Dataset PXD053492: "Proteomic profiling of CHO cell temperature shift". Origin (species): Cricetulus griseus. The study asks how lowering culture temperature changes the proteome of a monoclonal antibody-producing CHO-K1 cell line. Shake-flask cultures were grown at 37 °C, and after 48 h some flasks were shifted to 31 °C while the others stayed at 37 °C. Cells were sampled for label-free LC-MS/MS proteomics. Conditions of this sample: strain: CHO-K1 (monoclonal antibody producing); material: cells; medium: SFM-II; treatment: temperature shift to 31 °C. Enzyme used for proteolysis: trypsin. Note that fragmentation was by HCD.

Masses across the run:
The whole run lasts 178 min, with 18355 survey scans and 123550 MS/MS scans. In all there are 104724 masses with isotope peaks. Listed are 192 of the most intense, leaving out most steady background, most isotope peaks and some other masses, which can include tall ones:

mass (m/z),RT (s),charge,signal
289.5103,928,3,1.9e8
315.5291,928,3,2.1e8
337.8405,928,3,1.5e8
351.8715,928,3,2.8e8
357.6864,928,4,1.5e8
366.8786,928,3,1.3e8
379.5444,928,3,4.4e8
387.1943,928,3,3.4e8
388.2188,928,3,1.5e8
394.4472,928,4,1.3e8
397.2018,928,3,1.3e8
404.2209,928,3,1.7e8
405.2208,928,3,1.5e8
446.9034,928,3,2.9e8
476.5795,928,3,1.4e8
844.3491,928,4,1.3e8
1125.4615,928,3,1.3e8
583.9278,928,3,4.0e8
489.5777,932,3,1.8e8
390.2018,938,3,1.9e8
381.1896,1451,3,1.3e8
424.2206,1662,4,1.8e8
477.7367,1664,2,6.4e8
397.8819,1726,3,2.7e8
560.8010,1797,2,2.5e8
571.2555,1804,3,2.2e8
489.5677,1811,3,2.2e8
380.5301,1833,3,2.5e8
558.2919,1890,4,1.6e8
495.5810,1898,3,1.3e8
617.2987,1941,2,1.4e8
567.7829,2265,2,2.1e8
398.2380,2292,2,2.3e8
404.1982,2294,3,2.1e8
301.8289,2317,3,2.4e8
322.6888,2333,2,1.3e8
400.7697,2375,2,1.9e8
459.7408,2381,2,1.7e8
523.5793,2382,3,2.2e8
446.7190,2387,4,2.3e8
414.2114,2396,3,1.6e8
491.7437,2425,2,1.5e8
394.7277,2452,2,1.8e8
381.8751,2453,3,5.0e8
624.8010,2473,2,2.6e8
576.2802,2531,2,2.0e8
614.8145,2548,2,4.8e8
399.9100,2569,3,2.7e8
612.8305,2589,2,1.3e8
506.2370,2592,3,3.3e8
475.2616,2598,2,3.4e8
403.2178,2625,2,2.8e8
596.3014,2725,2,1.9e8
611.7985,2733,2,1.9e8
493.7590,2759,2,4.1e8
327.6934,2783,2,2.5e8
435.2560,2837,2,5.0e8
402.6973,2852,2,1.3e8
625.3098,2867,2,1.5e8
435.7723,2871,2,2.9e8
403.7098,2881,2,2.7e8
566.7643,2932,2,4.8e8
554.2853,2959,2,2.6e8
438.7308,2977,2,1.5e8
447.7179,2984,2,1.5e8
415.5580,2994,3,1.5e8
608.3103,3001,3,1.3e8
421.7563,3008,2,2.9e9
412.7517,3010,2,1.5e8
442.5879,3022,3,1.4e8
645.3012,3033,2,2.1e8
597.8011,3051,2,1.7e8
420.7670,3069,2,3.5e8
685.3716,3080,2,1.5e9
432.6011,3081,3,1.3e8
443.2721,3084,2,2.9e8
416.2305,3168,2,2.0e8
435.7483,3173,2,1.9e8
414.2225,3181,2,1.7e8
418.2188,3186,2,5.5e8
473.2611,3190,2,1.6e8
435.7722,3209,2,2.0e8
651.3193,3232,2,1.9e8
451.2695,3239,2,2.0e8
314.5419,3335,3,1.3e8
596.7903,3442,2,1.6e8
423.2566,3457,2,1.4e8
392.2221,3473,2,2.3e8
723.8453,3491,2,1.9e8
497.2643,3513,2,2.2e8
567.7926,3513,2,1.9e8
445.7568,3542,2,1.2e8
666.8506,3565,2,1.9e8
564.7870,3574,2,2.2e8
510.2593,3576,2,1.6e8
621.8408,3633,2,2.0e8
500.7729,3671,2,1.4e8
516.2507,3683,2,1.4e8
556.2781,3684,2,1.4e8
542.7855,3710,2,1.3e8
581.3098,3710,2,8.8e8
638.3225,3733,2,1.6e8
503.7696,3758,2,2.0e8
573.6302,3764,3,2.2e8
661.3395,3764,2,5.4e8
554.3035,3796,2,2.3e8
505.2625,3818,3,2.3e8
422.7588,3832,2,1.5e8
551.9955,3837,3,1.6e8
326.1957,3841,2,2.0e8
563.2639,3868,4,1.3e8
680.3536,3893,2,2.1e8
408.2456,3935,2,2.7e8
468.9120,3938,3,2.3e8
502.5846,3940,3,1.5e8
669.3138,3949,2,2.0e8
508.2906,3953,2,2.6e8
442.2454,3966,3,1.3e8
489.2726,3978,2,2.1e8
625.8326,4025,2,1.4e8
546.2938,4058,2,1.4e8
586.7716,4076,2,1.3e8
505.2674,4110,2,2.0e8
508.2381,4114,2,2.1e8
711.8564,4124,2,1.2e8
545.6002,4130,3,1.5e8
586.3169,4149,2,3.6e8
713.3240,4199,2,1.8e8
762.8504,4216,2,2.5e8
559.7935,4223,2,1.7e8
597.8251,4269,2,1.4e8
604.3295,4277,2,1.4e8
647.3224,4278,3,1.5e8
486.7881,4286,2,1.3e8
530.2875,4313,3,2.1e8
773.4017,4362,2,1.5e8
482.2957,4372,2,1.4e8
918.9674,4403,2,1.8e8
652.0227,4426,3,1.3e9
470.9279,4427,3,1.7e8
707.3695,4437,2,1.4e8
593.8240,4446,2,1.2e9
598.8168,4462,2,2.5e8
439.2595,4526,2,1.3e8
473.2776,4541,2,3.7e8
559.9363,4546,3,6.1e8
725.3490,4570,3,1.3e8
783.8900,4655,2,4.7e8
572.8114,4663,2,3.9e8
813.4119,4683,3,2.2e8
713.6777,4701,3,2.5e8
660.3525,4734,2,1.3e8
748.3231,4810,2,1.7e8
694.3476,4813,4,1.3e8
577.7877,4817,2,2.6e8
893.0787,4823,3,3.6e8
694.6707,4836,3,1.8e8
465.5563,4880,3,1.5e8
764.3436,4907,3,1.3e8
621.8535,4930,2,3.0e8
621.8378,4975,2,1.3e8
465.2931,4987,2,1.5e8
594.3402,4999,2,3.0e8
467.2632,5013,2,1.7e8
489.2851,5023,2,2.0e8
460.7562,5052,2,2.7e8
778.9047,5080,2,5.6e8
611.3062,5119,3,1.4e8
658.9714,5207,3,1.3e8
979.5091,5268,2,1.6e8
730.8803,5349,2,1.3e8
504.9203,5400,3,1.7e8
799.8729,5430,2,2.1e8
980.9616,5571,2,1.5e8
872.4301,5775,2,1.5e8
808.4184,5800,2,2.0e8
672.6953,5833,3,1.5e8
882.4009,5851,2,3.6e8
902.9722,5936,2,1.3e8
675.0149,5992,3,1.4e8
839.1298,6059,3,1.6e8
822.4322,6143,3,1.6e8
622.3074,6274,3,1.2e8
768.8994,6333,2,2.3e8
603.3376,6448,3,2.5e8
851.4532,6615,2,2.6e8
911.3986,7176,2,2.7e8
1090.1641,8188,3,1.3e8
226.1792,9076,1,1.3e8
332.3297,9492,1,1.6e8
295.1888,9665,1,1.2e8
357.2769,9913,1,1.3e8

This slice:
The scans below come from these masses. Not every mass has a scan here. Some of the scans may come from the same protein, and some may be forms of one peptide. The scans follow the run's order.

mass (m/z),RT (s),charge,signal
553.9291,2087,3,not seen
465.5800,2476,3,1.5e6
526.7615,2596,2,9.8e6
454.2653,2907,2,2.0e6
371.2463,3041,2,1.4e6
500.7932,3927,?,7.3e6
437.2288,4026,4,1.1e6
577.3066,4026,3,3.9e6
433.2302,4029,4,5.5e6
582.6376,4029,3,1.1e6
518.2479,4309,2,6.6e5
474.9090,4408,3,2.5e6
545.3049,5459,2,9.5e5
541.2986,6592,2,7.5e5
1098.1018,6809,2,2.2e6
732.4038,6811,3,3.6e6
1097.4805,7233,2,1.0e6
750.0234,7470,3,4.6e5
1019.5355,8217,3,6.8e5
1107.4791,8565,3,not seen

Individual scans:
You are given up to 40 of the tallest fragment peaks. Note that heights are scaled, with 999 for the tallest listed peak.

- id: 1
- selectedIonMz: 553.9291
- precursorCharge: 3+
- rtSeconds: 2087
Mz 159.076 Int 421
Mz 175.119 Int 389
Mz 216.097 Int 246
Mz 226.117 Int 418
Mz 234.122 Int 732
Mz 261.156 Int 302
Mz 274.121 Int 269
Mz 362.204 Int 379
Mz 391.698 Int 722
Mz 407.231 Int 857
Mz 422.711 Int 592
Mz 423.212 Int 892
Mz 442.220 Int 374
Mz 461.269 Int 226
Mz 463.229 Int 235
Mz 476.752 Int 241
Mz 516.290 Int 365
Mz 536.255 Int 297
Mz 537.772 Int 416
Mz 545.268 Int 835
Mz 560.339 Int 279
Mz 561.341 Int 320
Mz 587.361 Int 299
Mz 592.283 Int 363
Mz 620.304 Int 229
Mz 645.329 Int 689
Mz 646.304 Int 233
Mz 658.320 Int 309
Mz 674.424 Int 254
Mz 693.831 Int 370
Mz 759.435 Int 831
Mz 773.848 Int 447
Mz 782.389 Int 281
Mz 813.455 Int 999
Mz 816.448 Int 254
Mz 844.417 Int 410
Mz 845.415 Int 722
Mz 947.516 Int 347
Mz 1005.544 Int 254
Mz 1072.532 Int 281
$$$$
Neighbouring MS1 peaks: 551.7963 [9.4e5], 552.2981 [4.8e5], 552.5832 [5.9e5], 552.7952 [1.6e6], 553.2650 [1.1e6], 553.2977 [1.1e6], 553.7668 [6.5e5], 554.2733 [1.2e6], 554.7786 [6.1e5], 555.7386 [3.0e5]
Peptide: IC(cam)ADQGSDPEGNLRK
Certainty: 90%
Also possible: none in contention
Fragment assignments: 587.361 y5, 813.455 y7 +PE, 407.231 y7++, 1072.532 y10 +GSD, 658.320 y12++ +DQ, 693.831 y13++ +A, 773.848 y14++ +C(cam), 274.121 b2 +IC(cam), 592.283 y11-NH3++

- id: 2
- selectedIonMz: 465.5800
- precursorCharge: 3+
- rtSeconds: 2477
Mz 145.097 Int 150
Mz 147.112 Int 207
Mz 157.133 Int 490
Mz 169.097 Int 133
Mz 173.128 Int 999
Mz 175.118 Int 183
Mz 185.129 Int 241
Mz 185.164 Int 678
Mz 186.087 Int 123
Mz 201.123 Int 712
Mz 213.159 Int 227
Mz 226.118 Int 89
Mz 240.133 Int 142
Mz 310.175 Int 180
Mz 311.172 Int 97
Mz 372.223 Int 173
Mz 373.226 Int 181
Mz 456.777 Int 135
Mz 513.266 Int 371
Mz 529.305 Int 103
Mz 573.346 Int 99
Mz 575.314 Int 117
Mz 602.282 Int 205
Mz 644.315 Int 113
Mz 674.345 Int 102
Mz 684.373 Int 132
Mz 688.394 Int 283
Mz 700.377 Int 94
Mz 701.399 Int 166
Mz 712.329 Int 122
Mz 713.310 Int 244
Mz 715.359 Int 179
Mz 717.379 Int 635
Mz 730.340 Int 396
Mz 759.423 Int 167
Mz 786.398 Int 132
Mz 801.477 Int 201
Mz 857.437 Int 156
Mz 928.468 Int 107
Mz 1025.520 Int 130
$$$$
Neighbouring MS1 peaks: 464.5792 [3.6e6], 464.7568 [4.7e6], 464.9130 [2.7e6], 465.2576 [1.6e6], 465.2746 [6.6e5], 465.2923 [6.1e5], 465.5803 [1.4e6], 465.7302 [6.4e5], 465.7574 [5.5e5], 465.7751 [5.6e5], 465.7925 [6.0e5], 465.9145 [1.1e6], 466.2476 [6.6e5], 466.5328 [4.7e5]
Peptide: ALGQPAAAAGHFQR
Certainty: 99%
Also possible: none in contention
Fragment assignments: 175.118 y1 +R, 644.315 y5, 715.359 y6 +A, 786.398 y7 +A, 857.437 y8 +A, 928.468 y9 +A, 1025.520 y10 +P, 513.266 y10++, 185.129 b2 +AL, 157.133 a2, 240.133 PAA internal, 311.172 PAAA internal

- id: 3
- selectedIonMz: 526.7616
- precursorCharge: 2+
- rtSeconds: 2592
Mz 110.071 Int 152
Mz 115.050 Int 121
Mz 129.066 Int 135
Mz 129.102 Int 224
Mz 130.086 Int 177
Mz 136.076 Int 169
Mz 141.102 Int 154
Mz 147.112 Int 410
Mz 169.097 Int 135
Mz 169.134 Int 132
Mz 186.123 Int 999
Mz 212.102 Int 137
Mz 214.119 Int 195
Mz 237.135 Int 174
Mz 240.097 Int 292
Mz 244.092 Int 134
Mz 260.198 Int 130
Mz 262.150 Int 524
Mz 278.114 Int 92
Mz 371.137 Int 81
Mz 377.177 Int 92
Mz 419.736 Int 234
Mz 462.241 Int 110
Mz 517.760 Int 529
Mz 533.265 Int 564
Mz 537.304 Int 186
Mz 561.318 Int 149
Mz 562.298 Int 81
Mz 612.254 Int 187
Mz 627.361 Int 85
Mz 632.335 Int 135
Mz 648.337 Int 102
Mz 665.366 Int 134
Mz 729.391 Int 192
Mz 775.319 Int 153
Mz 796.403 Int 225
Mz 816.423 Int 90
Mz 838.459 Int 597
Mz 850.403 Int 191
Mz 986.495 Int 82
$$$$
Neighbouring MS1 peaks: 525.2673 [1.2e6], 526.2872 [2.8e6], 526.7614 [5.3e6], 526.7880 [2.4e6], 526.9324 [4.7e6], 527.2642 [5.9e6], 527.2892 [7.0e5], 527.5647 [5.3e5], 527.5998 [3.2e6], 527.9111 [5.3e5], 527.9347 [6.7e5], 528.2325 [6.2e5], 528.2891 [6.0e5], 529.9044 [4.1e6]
Peptide: QQMQNYLK
Certainty: 99%
Also possible: none in contention
Fragment assignments: 147.112 y1 +K, 260.198 y2 +L, 537.304 y4 +NY, 665.366 y5 +Q, 796.403 y6 +M, 129.102 y1-H2O, 130.086 y1-NH3, 648.337 y5-NH3, 240.097 b2-NH3, 371.137 b3-NH3, 612.254 b5-H2O, 775.319 b6-H2O, 517.760 prec-H2O++, 136.076 Imm-Y
Probably co-isolated: GGEVLHQEPVGVDSR (3+, m/z 526.93): 115.050 b2, 244.092 b3, 262.150 y2, 377.177 y3, 533.265 y5, 632.335 y6, 729.391 y7, 850.403 b8, 986.495 y9

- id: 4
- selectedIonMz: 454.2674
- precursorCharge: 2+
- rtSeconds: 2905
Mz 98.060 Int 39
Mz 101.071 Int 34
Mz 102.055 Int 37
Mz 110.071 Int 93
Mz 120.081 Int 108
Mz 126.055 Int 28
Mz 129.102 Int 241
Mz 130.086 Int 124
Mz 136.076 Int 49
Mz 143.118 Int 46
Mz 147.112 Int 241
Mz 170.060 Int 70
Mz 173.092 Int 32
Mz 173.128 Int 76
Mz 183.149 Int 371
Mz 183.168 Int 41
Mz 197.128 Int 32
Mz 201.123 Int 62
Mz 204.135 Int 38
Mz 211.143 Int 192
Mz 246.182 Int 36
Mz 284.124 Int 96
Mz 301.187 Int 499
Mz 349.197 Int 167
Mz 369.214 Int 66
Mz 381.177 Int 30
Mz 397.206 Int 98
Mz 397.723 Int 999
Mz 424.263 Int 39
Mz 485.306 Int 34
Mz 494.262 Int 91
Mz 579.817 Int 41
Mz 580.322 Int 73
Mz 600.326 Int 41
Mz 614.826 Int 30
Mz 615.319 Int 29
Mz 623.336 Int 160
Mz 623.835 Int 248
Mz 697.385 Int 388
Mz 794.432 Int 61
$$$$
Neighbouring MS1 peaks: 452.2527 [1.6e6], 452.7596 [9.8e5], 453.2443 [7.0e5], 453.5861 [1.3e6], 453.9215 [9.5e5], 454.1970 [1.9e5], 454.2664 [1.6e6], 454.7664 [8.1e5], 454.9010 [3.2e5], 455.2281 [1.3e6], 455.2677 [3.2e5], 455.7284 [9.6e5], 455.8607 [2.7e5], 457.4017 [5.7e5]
Peptide: LPPDAIPGK
Certainty: 90%
Also possible: none in contention
Fragment assignments: 147.112 y1 +K, 204.135 y2 +G, 301.187 y3 +P, 485.306 y5 +AI, 697.385 y7 +PD, 349.197 y7++, 794.432 y8 +P, 397.723 y8++, 211.143 b2 +LP, 494.262 b5 +PDA, 129.102 y1-H2O, 130.086 y1-NH3, 183.149 a2, 284.124 PDA internal, 381.177 PPDA internal, 397.206 PDAI internal

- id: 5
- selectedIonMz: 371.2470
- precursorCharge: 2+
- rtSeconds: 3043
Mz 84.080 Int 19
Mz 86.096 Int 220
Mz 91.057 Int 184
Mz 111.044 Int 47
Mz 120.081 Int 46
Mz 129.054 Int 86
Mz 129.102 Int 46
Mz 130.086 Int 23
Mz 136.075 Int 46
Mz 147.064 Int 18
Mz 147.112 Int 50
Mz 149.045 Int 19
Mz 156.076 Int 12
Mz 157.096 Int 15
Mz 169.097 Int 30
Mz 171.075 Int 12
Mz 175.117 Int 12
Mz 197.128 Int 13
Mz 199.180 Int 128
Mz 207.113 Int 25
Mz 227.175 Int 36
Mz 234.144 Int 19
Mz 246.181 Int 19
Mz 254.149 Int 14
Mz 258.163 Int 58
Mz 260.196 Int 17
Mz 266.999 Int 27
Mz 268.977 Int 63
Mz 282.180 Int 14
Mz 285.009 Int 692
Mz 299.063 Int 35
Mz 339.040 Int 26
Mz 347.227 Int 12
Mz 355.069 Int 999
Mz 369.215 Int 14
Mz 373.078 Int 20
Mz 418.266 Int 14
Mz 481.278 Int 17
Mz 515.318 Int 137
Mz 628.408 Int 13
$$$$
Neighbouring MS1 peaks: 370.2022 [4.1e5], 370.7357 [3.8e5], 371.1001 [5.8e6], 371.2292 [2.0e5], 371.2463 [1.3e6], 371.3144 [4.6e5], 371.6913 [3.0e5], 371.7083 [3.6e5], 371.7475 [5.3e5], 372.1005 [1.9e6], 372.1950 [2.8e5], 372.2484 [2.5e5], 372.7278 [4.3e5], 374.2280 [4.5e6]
Peptide: LIPAISK
Certainty: 95%
Also possible: none in contention
Fragment assignments: 147.112 y1 +K, 234.144 y2 +S, 347.227 y3 +I, 418.266 y4 +A, 515.318 y5 +P, 258.163 y5++, 628.408 y6 +I, 227.175 b2 +LI, 129.102 y1-H2O, 130.086 y1-NH3, 199.180 a2, 282.180 IPA internal, 369.215 PAIS internal, 84.080 Imm-K-NH3, 86.096 Imm-L/I

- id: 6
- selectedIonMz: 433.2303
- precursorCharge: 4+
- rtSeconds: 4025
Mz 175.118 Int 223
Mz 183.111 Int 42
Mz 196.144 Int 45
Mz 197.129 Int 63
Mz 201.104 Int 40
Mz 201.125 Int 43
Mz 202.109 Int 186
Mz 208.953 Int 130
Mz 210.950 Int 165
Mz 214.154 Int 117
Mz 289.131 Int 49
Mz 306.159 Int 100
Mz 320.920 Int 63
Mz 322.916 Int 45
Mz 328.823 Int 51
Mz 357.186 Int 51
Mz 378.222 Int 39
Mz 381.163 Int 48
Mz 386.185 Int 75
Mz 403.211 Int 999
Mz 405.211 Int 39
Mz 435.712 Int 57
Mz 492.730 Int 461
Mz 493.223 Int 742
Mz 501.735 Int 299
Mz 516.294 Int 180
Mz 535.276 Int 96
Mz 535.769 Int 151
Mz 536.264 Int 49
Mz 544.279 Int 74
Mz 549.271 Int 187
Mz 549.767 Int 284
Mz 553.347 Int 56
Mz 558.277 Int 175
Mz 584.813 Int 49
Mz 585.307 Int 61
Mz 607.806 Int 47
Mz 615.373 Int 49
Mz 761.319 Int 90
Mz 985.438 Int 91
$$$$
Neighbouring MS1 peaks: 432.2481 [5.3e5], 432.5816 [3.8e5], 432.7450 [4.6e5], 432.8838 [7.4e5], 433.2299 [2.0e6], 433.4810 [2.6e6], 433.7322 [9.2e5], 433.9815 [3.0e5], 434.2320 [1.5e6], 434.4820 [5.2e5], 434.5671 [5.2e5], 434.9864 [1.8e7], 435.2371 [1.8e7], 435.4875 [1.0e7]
Peptide: QILEHEHDLVLPMR
Certainty: 90%
Also possible: none in contention
Fragment assignments: 175.118 y1 +R, 306.159 y2 +M, 403.211 y3 +P, 202.109 y3++, 516.294 y4 +L, 501.735 b8++, 558.277 b9++ +L, 607.806 b10++ +V, 289.131 y2-NH3, 386.185 y3-NH3, 435.712 b7-NH3++, 985.438 b8-NH3, 492.730 b8-H2O++, 493.223 b8-NH3++, 549.271 b9-H2O++, 549.767 b9-NH3++, 214.154 a2

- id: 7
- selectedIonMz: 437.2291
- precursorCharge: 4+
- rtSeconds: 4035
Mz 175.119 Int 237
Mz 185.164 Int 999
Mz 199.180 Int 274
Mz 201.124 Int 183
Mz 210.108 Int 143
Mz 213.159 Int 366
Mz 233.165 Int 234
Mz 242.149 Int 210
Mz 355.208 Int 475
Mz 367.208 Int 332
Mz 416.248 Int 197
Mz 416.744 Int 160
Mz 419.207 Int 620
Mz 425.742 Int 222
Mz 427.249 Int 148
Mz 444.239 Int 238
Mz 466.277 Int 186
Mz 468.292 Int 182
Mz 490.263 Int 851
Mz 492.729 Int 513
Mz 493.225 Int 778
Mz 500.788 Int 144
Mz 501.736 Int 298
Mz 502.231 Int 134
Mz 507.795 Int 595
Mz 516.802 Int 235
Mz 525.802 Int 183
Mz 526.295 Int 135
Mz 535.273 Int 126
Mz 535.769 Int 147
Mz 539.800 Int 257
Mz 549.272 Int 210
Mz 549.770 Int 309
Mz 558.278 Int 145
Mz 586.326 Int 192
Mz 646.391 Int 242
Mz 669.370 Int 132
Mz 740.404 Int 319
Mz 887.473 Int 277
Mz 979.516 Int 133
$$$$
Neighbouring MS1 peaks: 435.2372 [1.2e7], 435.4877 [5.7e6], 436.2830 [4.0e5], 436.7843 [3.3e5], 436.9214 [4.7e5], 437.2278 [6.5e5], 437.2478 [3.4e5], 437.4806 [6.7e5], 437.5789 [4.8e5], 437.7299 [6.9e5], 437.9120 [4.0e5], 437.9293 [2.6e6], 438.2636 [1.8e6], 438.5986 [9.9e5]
Relative to scan 6, the neutral mass is about 16.00 Da heavier. Shared peaks include that scan's b8++, b9++ and y1. Moved by the same mass, divided by the ion's charge: that scan's y3 to 419.207, y3++ to 210.108.
Peptide: QILEHEHDLVLPM(ox)R
Certainty: 90%
Also possible: none in contention
Fragment assignments: 175.119 y1 +R, 419.207 y3 +PM(ox), 210.108 y3++, 242.149 b2 +QI, 501.736 b8++, 558.278 b9++ +L, 355.208 y3-CH4SO, 468.292 y4-CH4SO, 492.729 b8-H2O++, 493.225 b8-NH3++, 549.272 b9-H2O++, 549.770 b9-NH3++

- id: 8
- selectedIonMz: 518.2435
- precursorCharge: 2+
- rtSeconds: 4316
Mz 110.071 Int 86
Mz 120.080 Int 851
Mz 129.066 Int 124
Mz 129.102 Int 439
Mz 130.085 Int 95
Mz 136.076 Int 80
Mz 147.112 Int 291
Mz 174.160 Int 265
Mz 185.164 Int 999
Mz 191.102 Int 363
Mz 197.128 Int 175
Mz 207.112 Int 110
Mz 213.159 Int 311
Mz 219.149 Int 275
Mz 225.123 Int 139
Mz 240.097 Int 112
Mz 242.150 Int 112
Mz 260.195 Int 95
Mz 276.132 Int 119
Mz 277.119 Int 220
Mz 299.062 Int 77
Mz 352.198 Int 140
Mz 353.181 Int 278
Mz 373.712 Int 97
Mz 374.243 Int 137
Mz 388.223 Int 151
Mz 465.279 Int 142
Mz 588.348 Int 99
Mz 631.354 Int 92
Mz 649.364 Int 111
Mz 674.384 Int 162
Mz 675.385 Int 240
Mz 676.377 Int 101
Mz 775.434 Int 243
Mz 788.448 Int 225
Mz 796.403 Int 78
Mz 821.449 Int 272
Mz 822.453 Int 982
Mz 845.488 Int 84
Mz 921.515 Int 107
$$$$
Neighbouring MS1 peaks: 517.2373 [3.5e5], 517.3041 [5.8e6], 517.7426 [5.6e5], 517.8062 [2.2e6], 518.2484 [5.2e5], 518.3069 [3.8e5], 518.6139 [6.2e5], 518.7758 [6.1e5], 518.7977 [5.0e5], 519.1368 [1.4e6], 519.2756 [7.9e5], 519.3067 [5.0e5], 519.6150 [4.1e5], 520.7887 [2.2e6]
Against scan 3, the neutral mass is about 17.04 Da lighter. The peaks in common include scan 3's y1, y2 and y6.
Peptide: (pyro)-QQMQNYLK
Certainty: 90%
Also possible: none in contention
Fragment assignments: 147.112 y1 +K, 260.195 y2 +L, 796.403 y6, 240.097 b2 +(pyro)-QQ, 129.102 y1-H2O, 130.085 y1-NH3, 136.076 Imm-Y

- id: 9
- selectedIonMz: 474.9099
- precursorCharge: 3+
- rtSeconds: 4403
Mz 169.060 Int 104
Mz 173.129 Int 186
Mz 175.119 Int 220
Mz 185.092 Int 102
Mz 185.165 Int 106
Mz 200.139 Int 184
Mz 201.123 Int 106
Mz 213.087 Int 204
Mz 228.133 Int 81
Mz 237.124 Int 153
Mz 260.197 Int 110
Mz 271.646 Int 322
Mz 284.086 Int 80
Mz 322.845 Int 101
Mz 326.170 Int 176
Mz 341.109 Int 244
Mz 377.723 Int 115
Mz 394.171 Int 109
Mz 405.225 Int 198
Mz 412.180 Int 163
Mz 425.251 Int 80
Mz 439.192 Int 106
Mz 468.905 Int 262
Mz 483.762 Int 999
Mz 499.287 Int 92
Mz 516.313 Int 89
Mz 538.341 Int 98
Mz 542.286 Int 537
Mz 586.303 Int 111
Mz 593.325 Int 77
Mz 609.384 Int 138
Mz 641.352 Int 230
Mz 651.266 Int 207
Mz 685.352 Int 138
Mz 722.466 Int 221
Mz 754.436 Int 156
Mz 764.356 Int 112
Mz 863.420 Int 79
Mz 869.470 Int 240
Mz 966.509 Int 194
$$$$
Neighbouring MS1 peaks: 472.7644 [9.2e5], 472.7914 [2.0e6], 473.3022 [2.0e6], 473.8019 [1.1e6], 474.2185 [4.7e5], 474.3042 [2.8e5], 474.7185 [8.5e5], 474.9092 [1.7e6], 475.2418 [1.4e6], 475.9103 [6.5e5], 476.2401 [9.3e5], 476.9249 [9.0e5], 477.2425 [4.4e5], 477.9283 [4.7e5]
Peptide: QGDGVPDLVHVMR
Certainty: 99%
Also possible: none in contention
Fragment assignments: 175.119 y1 +R, 405.225 y3 +VM, 542.286 y4 +H, 271.646 y4++, 641.352 y5 +V, 754.436 y6 +L, 377.723 y6++, 869.470 y7 +D, 966.509 y8 +P, 483.762 y8++, 169.060 b2-NH3, 284.086 b3-NH3, 341.109 b4-NH3, 439.192 b5-H2O, 651.266 b7-H2O, 764.356 b8-H2O, 863.420 b9-H2O, 468.905 prec-H2O+++, 185.092 PD-CO internal, 213.087 PD internal, 326.170 PDL internal

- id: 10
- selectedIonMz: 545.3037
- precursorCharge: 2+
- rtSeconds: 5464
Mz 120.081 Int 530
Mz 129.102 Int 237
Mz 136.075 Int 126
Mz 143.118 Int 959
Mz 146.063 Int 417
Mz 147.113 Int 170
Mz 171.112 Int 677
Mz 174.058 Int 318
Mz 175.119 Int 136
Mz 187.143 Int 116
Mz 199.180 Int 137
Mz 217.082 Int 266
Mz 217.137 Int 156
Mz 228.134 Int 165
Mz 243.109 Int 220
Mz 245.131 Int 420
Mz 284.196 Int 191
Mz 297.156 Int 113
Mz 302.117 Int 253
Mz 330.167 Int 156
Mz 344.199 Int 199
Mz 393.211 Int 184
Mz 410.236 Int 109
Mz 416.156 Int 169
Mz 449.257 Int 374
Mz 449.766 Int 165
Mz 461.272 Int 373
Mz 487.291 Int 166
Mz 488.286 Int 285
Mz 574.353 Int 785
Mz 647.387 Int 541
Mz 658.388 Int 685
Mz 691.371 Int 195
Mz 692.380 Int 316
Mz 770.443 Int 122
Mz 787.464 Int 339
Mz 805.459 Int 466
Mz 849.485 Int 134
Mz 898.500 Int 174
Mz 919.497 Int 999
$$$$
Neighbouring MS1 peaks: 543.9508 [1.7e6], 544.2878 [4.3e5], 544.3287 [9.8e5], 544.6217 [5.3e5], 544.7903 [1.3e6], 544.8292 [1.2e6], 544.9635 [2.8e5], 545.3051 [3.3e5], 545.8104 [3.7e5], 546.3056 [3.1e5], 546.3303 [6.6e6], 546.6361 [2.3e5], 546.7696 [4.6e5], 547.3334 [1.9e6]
Peptide: GLGGFGLELAR
Certainty: 99%
Also possible: none in contention
Fragment assignments: 175.119 y1 +R, 488.286 y4 +ELA, 658.388 y6 +GL, 805.459 y7 +F, 919.497 y9 +GG, 171.112 b2 +GL, 228.134 b3 +G, 143.118 a2, 120.081 Imm-F

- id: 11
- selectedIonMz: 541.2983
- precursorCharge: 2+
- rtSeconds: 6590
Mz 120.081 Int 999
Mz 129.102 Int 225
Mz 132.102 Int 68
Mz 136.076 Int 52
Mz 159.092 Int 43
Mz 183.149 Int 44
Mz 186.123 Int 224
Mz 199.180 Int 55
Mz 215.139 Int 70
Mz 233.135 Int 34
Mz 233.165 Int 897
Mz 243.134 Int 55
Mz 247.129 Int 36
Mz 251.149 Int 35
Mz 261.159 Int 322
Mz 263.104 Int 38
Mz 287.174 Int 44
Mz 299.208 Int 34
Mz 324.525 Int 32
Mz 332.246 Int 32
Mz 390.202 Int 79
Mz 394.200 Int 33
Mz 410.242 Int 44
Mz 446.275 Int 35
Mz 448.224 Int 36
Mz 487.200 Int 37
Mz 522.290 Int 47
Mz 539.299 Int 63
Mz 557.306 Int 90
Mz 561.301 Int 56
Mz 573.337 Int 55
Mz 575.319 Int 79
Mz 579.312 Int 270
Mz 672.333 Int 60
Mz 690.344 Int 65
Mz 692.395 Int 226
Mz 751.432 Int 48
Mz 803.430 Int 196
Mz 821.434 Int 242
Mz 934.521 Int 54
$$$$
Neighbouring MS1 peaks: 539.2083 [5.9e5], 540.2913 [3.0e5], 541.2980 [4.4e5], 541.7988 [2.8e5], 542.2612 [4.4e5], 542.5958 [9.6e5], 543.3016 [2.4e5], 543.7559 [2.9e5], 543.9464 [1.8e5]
Peptide: FLEIGKFDL
Certainty: 99%
Also possible: none in contention
Fragment assignments: 132.102 y1 +L, 247.129 y2 +D, 394.200 y3 +F, 522.290 y4 +K, 579.312 y5 +G, 692.395 y6 +I, 821.434 y7 +E, 934.521 y8 +L, 261.159 b2 +FL, 390.202 b3 +E, 561.301 y5-H2O, 803.430 y7-H2O, 233.165 a2, 186.123 GK internal, 215.139 LE-CO internal, 243.134 LE internal, 263.104 FD internal, 299.208 IGK internal, 446.275 IGKF internal, 120.081 Imm-F

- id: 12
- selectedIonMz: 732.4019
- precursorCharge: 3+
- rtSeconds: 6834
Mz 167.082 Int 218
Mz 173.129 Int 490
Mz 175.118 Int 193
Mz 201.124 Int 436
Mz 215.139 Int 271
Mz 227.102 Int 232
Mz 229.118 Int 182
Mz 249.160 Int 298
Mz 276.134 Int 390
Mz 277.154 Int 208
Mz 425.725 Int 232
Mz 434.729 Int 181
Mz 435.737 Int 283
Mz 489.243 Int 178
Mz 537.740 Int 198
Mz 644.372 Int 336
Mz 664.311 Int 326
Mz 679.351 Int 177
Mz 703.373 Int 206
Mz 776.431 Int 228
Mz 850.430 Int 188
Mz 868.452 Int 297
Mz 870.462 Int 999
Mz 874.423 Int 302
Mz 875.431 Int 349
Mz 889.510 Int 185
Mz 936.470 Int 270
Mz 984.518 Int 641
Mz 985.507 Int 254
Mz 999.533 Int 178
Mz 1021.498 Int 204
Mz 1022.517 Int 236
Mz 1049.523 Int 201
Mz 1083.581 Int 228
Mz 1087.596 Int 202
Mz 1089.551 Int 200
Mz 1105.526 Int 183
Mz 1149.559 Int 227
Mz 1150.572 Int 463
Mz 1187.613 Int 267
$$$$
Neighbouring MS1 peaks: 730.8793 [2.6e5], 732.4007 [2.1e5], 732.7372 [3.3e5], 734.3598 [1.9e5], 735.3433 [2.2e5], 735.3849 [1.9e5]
Peptide: QTQLNLSTLLVNPEGPTLTR
Certainty: 90%
Also possible: none in contention
Fragment assignments: 175.118 y1 +R, 644.372 y6, 870.462 y8 +PE, 435.737 y8++, 984.518 y9 +N, 1083.581 y10 +V, 999.533 b9, 868.452 b8-H2O

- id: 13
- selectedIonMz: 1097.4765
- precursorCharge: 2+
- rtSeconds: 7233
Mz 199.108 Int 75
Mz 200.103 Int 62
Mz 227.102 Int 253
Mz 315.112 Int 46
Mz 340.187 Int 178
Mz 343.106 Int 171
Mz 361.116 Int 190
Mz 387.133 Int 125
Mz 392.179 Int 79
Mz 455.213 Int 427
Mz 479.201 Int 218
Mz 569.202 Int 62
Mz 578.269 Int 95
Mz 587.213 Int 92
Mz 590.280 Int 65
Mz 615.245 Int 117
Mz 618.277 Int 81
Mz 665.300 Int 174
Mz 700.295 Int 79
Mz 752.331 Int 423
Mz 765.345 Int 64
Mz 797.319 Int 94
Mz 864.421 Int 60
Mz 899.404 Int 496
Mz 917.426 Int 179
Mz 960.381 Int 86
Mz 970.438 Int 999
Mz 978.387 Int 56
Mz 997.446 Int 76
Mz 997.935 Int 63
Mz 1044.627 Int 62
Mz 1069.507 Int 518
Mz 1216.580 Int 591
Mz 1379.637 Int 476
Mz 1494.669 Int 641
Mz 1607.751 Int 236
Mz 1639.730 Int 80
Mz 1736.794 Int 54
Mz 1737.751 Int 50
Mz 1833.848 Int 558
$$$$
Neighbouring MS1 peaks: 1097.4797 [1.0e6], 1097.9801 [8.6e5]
Peptide: EAC(cam)PELDYFVAFSSVSC(cam)GR
Certainty: 99%
Also possible: none in contention
Fragment assignments: 479.201 y4, 578.269 y5 +V, 665.300 y6 +S, 752.331 y7 +S, 899.404 y8 +F, 970.438 y9 +A, 1069.507 y10 +V, 1216.580 y11 +F, 1379.637 y12 +Y, 1494.669 y13 +D, 1607.751 y14 +L, 1736.794 y15 +E, 1833.848 y16 +P, 917.426 y16++, 997.446 y17++ +C(cam), 361.116 b3 +EAC(cam), 587.213 b5 +PE, 700.295 b6 +L, 978.387 b8 +DY, 343.106 b3-H2O, 569.202 b5-H2O, 797.319 b7-H2O, 960.381 b8-H2O, 199.108 PE-CO internal, 227.102 PE internal, 340.187 PEL internal, 387.133 C(cam)PE internal, 392.179 LDY internal, 455.213 PELD internal, 618.277 PELDY internal, 765.345 PELDYF internal

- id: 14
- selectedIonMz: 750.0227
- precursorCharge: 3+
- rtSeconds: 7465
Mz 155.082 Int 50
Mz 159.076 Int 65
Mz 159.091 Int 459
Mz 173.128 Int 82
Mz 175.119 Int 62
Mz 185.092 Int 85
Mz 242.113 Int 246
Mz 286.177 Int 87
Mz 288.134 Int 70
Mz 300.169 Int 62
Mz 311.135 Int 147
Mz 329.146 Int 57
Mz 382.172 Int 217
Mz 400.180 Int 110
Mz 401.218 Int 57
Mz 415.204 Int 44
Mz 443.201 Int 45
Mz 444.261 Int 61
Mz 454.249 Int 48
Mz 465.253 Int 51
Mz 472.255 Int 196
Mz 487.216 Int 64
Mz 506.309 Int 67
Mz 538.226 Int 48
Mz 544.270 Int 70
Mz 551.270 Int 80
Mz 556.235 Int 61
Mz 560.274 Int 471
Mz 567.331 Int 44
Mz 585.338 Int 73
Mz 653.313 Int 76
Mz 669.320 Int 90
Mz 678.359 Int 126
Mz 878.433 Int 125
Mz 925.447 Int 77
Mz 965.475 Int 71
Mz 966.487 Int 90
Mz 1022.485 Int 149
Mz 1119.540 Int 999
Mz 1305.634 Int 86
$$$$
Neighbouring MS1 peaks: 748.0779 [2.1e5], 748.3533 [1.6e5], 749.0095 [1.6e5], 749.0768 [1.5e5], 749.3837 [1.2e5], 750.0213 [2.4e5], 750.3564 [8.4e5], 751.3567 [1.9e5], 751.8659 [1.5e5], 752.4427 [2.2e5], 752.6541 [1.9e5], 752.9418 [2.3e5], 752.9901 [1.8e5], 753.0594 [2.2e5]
Peptide: (ac)-AAGSASSLGGAAWPGSEAGDFLAR
Certainty: 99%
Also possible: none in contention
Fragment assignments: 175.119 y1 +R, 506.309 y4 +FLA, 678.359 y6 +GD, 878.433 y8 +EA, 965.475 y9 +S, 1022.485 y10 +G, 1119.540 y11 +P, 560.274 y11++, 1305.634 y12 +W, 653.313 y12++, 185.092 b2 +(ac)-AA, 242.113 b3 +G, 329.146 b4 +S, 400.180 b5 +A, 487.216 b6 +S, 551.270 y11-H2O++, 311.135 b4-H2O, 382.172 b5-H2O, 556.235 b7-H2O, 669.320 b8-H2O, 925.447 b12-H2O, 155.082 PG internal, 159.076 SA internal, 159.091 Imm-W

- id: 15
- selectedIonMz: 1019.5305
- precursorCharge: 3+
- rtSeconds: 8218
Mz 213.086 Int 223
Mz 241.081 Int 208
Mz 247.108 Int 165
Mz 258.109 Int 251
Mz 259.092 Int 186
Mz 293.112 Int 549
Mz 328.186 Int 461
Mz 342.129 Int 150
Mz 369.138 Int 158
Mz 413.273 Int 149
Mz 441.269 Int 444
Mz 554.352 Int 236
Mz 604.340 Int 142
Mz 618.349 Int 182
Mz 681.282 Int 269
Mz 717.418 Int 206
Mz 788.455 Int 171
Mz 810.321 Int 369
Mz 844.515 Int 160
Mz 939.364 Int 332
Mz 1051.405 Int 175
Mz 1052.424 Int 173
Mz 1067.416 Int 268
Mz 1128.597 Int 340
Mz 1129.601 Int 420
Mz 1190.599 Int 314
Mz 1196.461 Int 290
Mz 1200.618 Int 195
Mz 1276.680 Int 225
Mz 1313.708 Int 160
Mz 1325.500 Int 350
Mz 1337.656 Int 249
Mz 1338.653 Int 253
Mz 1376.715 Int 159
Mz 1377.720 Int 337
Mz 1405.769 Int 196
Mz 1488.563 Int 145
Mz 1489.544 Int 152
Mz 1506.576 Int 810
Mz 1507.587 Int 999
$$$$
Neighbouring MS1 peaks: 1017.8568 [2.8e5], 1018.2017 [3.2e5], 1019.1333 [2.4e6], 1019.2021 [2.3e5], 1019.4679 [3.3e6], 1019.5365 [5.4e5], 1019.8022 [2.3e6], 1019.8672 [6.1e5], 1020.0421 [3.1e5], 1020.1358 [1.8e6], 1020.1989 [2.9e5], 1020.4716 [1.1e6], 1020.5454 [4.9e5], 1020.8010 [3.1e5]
Peptide: SC(cam)TDSELLLHPELLSQEFLLLTLEQK
Certainty: 60%
Also possible: none in contention
Fragment assignments: 618.349 y5, 844.515 y7 +LL
Probably co-isolated: IVDILYATDEGFVIPDEGGPQEEQEEY (3+, m/z 1019.13): 328.186 b3, 441.269 b4, 554.352 b5, 717.418 b6, 788.455 b7, 1190.599 b11, 1337.656 b12

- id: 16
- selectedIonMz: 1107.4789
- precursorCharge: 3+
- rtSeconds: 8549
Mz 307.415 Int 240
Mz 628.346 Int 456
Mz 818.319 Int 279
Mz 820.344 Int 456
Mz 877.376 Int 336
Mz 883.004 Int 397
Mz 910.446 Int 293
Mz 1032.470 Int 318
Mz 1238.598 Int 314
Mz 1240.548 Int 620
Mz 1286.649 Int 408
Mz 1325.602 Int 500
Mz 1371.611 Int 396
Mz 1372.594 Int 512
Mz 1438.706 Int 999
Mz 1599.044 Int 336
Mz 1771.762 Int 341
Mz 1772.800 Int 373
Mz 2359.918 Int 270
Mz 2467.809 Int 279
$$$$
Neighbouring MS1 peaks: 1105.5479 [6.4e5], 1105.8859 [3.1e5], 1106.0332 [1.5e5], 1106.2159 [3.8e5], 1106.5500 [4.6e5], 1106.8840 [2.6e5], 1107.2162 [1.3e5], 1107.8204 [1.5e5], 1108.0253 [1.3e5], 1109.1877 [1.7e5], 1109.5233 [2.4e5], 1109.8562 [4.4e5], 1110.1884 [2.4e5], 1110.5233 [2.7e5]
Peptide: AEEDEFVVLAC(cam)DGIWDVMSNEDLC(cam)EFVK as its M+1 isotope
Certainty: 60%
Also possible: none in contention
Fragment assignments: 910.446 y7, 1240.548 y10 +SNE, 1371.611 y11 +M, 1771.762 y14 +WDV, 820.344 b7, 1032.470 b9 +VL, 877.376 y14-H2O++

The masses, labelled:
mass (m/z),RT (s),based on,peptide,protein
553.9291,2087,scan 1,IC(cam)ADQGSDPEGNLRK,Gtf3c1
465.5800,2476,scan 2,ALGQPAAAAGHFQR,40-kDa huntingtin-associated protein (A0A8C2LUP6)
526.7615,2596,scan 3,QQMQNYLK,Cd63
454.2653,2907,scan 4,LPPDAIPGK,Fasn
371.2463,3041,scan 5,LIPAISK,Fasn
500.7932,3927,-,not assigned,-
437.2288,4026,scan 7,QILEHEHDLVLPM(ox)R,Fasn
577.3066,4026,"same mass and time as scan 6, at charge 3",QILEHEHDLVLPMR,Fasn
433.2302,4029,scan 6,QILEHEHDLVLPMR,Fasn
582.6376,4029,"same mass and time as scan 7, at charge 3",QILEHEHDLVLPM(ox)R,Fasn
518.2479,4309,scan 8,(pyro)-QQMQNYLK,Cd63
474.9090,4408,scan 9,QGDGVPDLVHVMR,Ppm1a
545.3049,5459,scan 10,GLGGFGLELAR,Fasn
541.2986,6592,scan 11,FLEIGKFDL,Fasn
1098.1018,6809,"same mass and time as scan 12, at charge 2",QTQLNLSTLLVNPEGPTLTR,Fasn
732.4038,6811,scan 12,QTQLNLSTLLVNPEGPTLTR,Fasn
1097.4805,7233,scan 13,EAC(cam)PELDYFVAFSSVSC(cam)GR,Fasn
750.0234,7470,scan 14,(ac)-AAGSASSLGGAAWPGSEAGDFLAR,40-kDa huntingtin-associated protein (A0A8C2LUP6)
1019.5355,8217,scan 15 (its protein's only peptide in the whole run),SC(cam)TDSELLLHPELLSQEFLLLTLEQK (uncertain),"CUNH2orf49, if the peptide is right (rests on one peptide)"
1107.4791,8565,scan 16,AEEDEFVVLAC(cam)DGIWDVMSNEDLC(cam)EFVK as its M+1 isotope (uncertain),"a variant or close relative of Ppm1a, if the peptide is right"

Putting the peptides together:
- Scans 2 and 14: 2 peptides of 40-kDa huntingtin-associated protein (LOC113837507, A0A8C2LUP6). These scans cover residues 2-25 and 154-167 of its 383 residues.
- Scans 4, 5, 6, 7, 10, 11, 12 and 13: 7 peptides of Fatty acid synthase (Fasn, G3GXD7). These scans cover residues 1575-1583, 1758-1766, 1864-1870, 1884-1894, 2000-2018, 2157-2170 and 2206-2225 of its 2503 residues.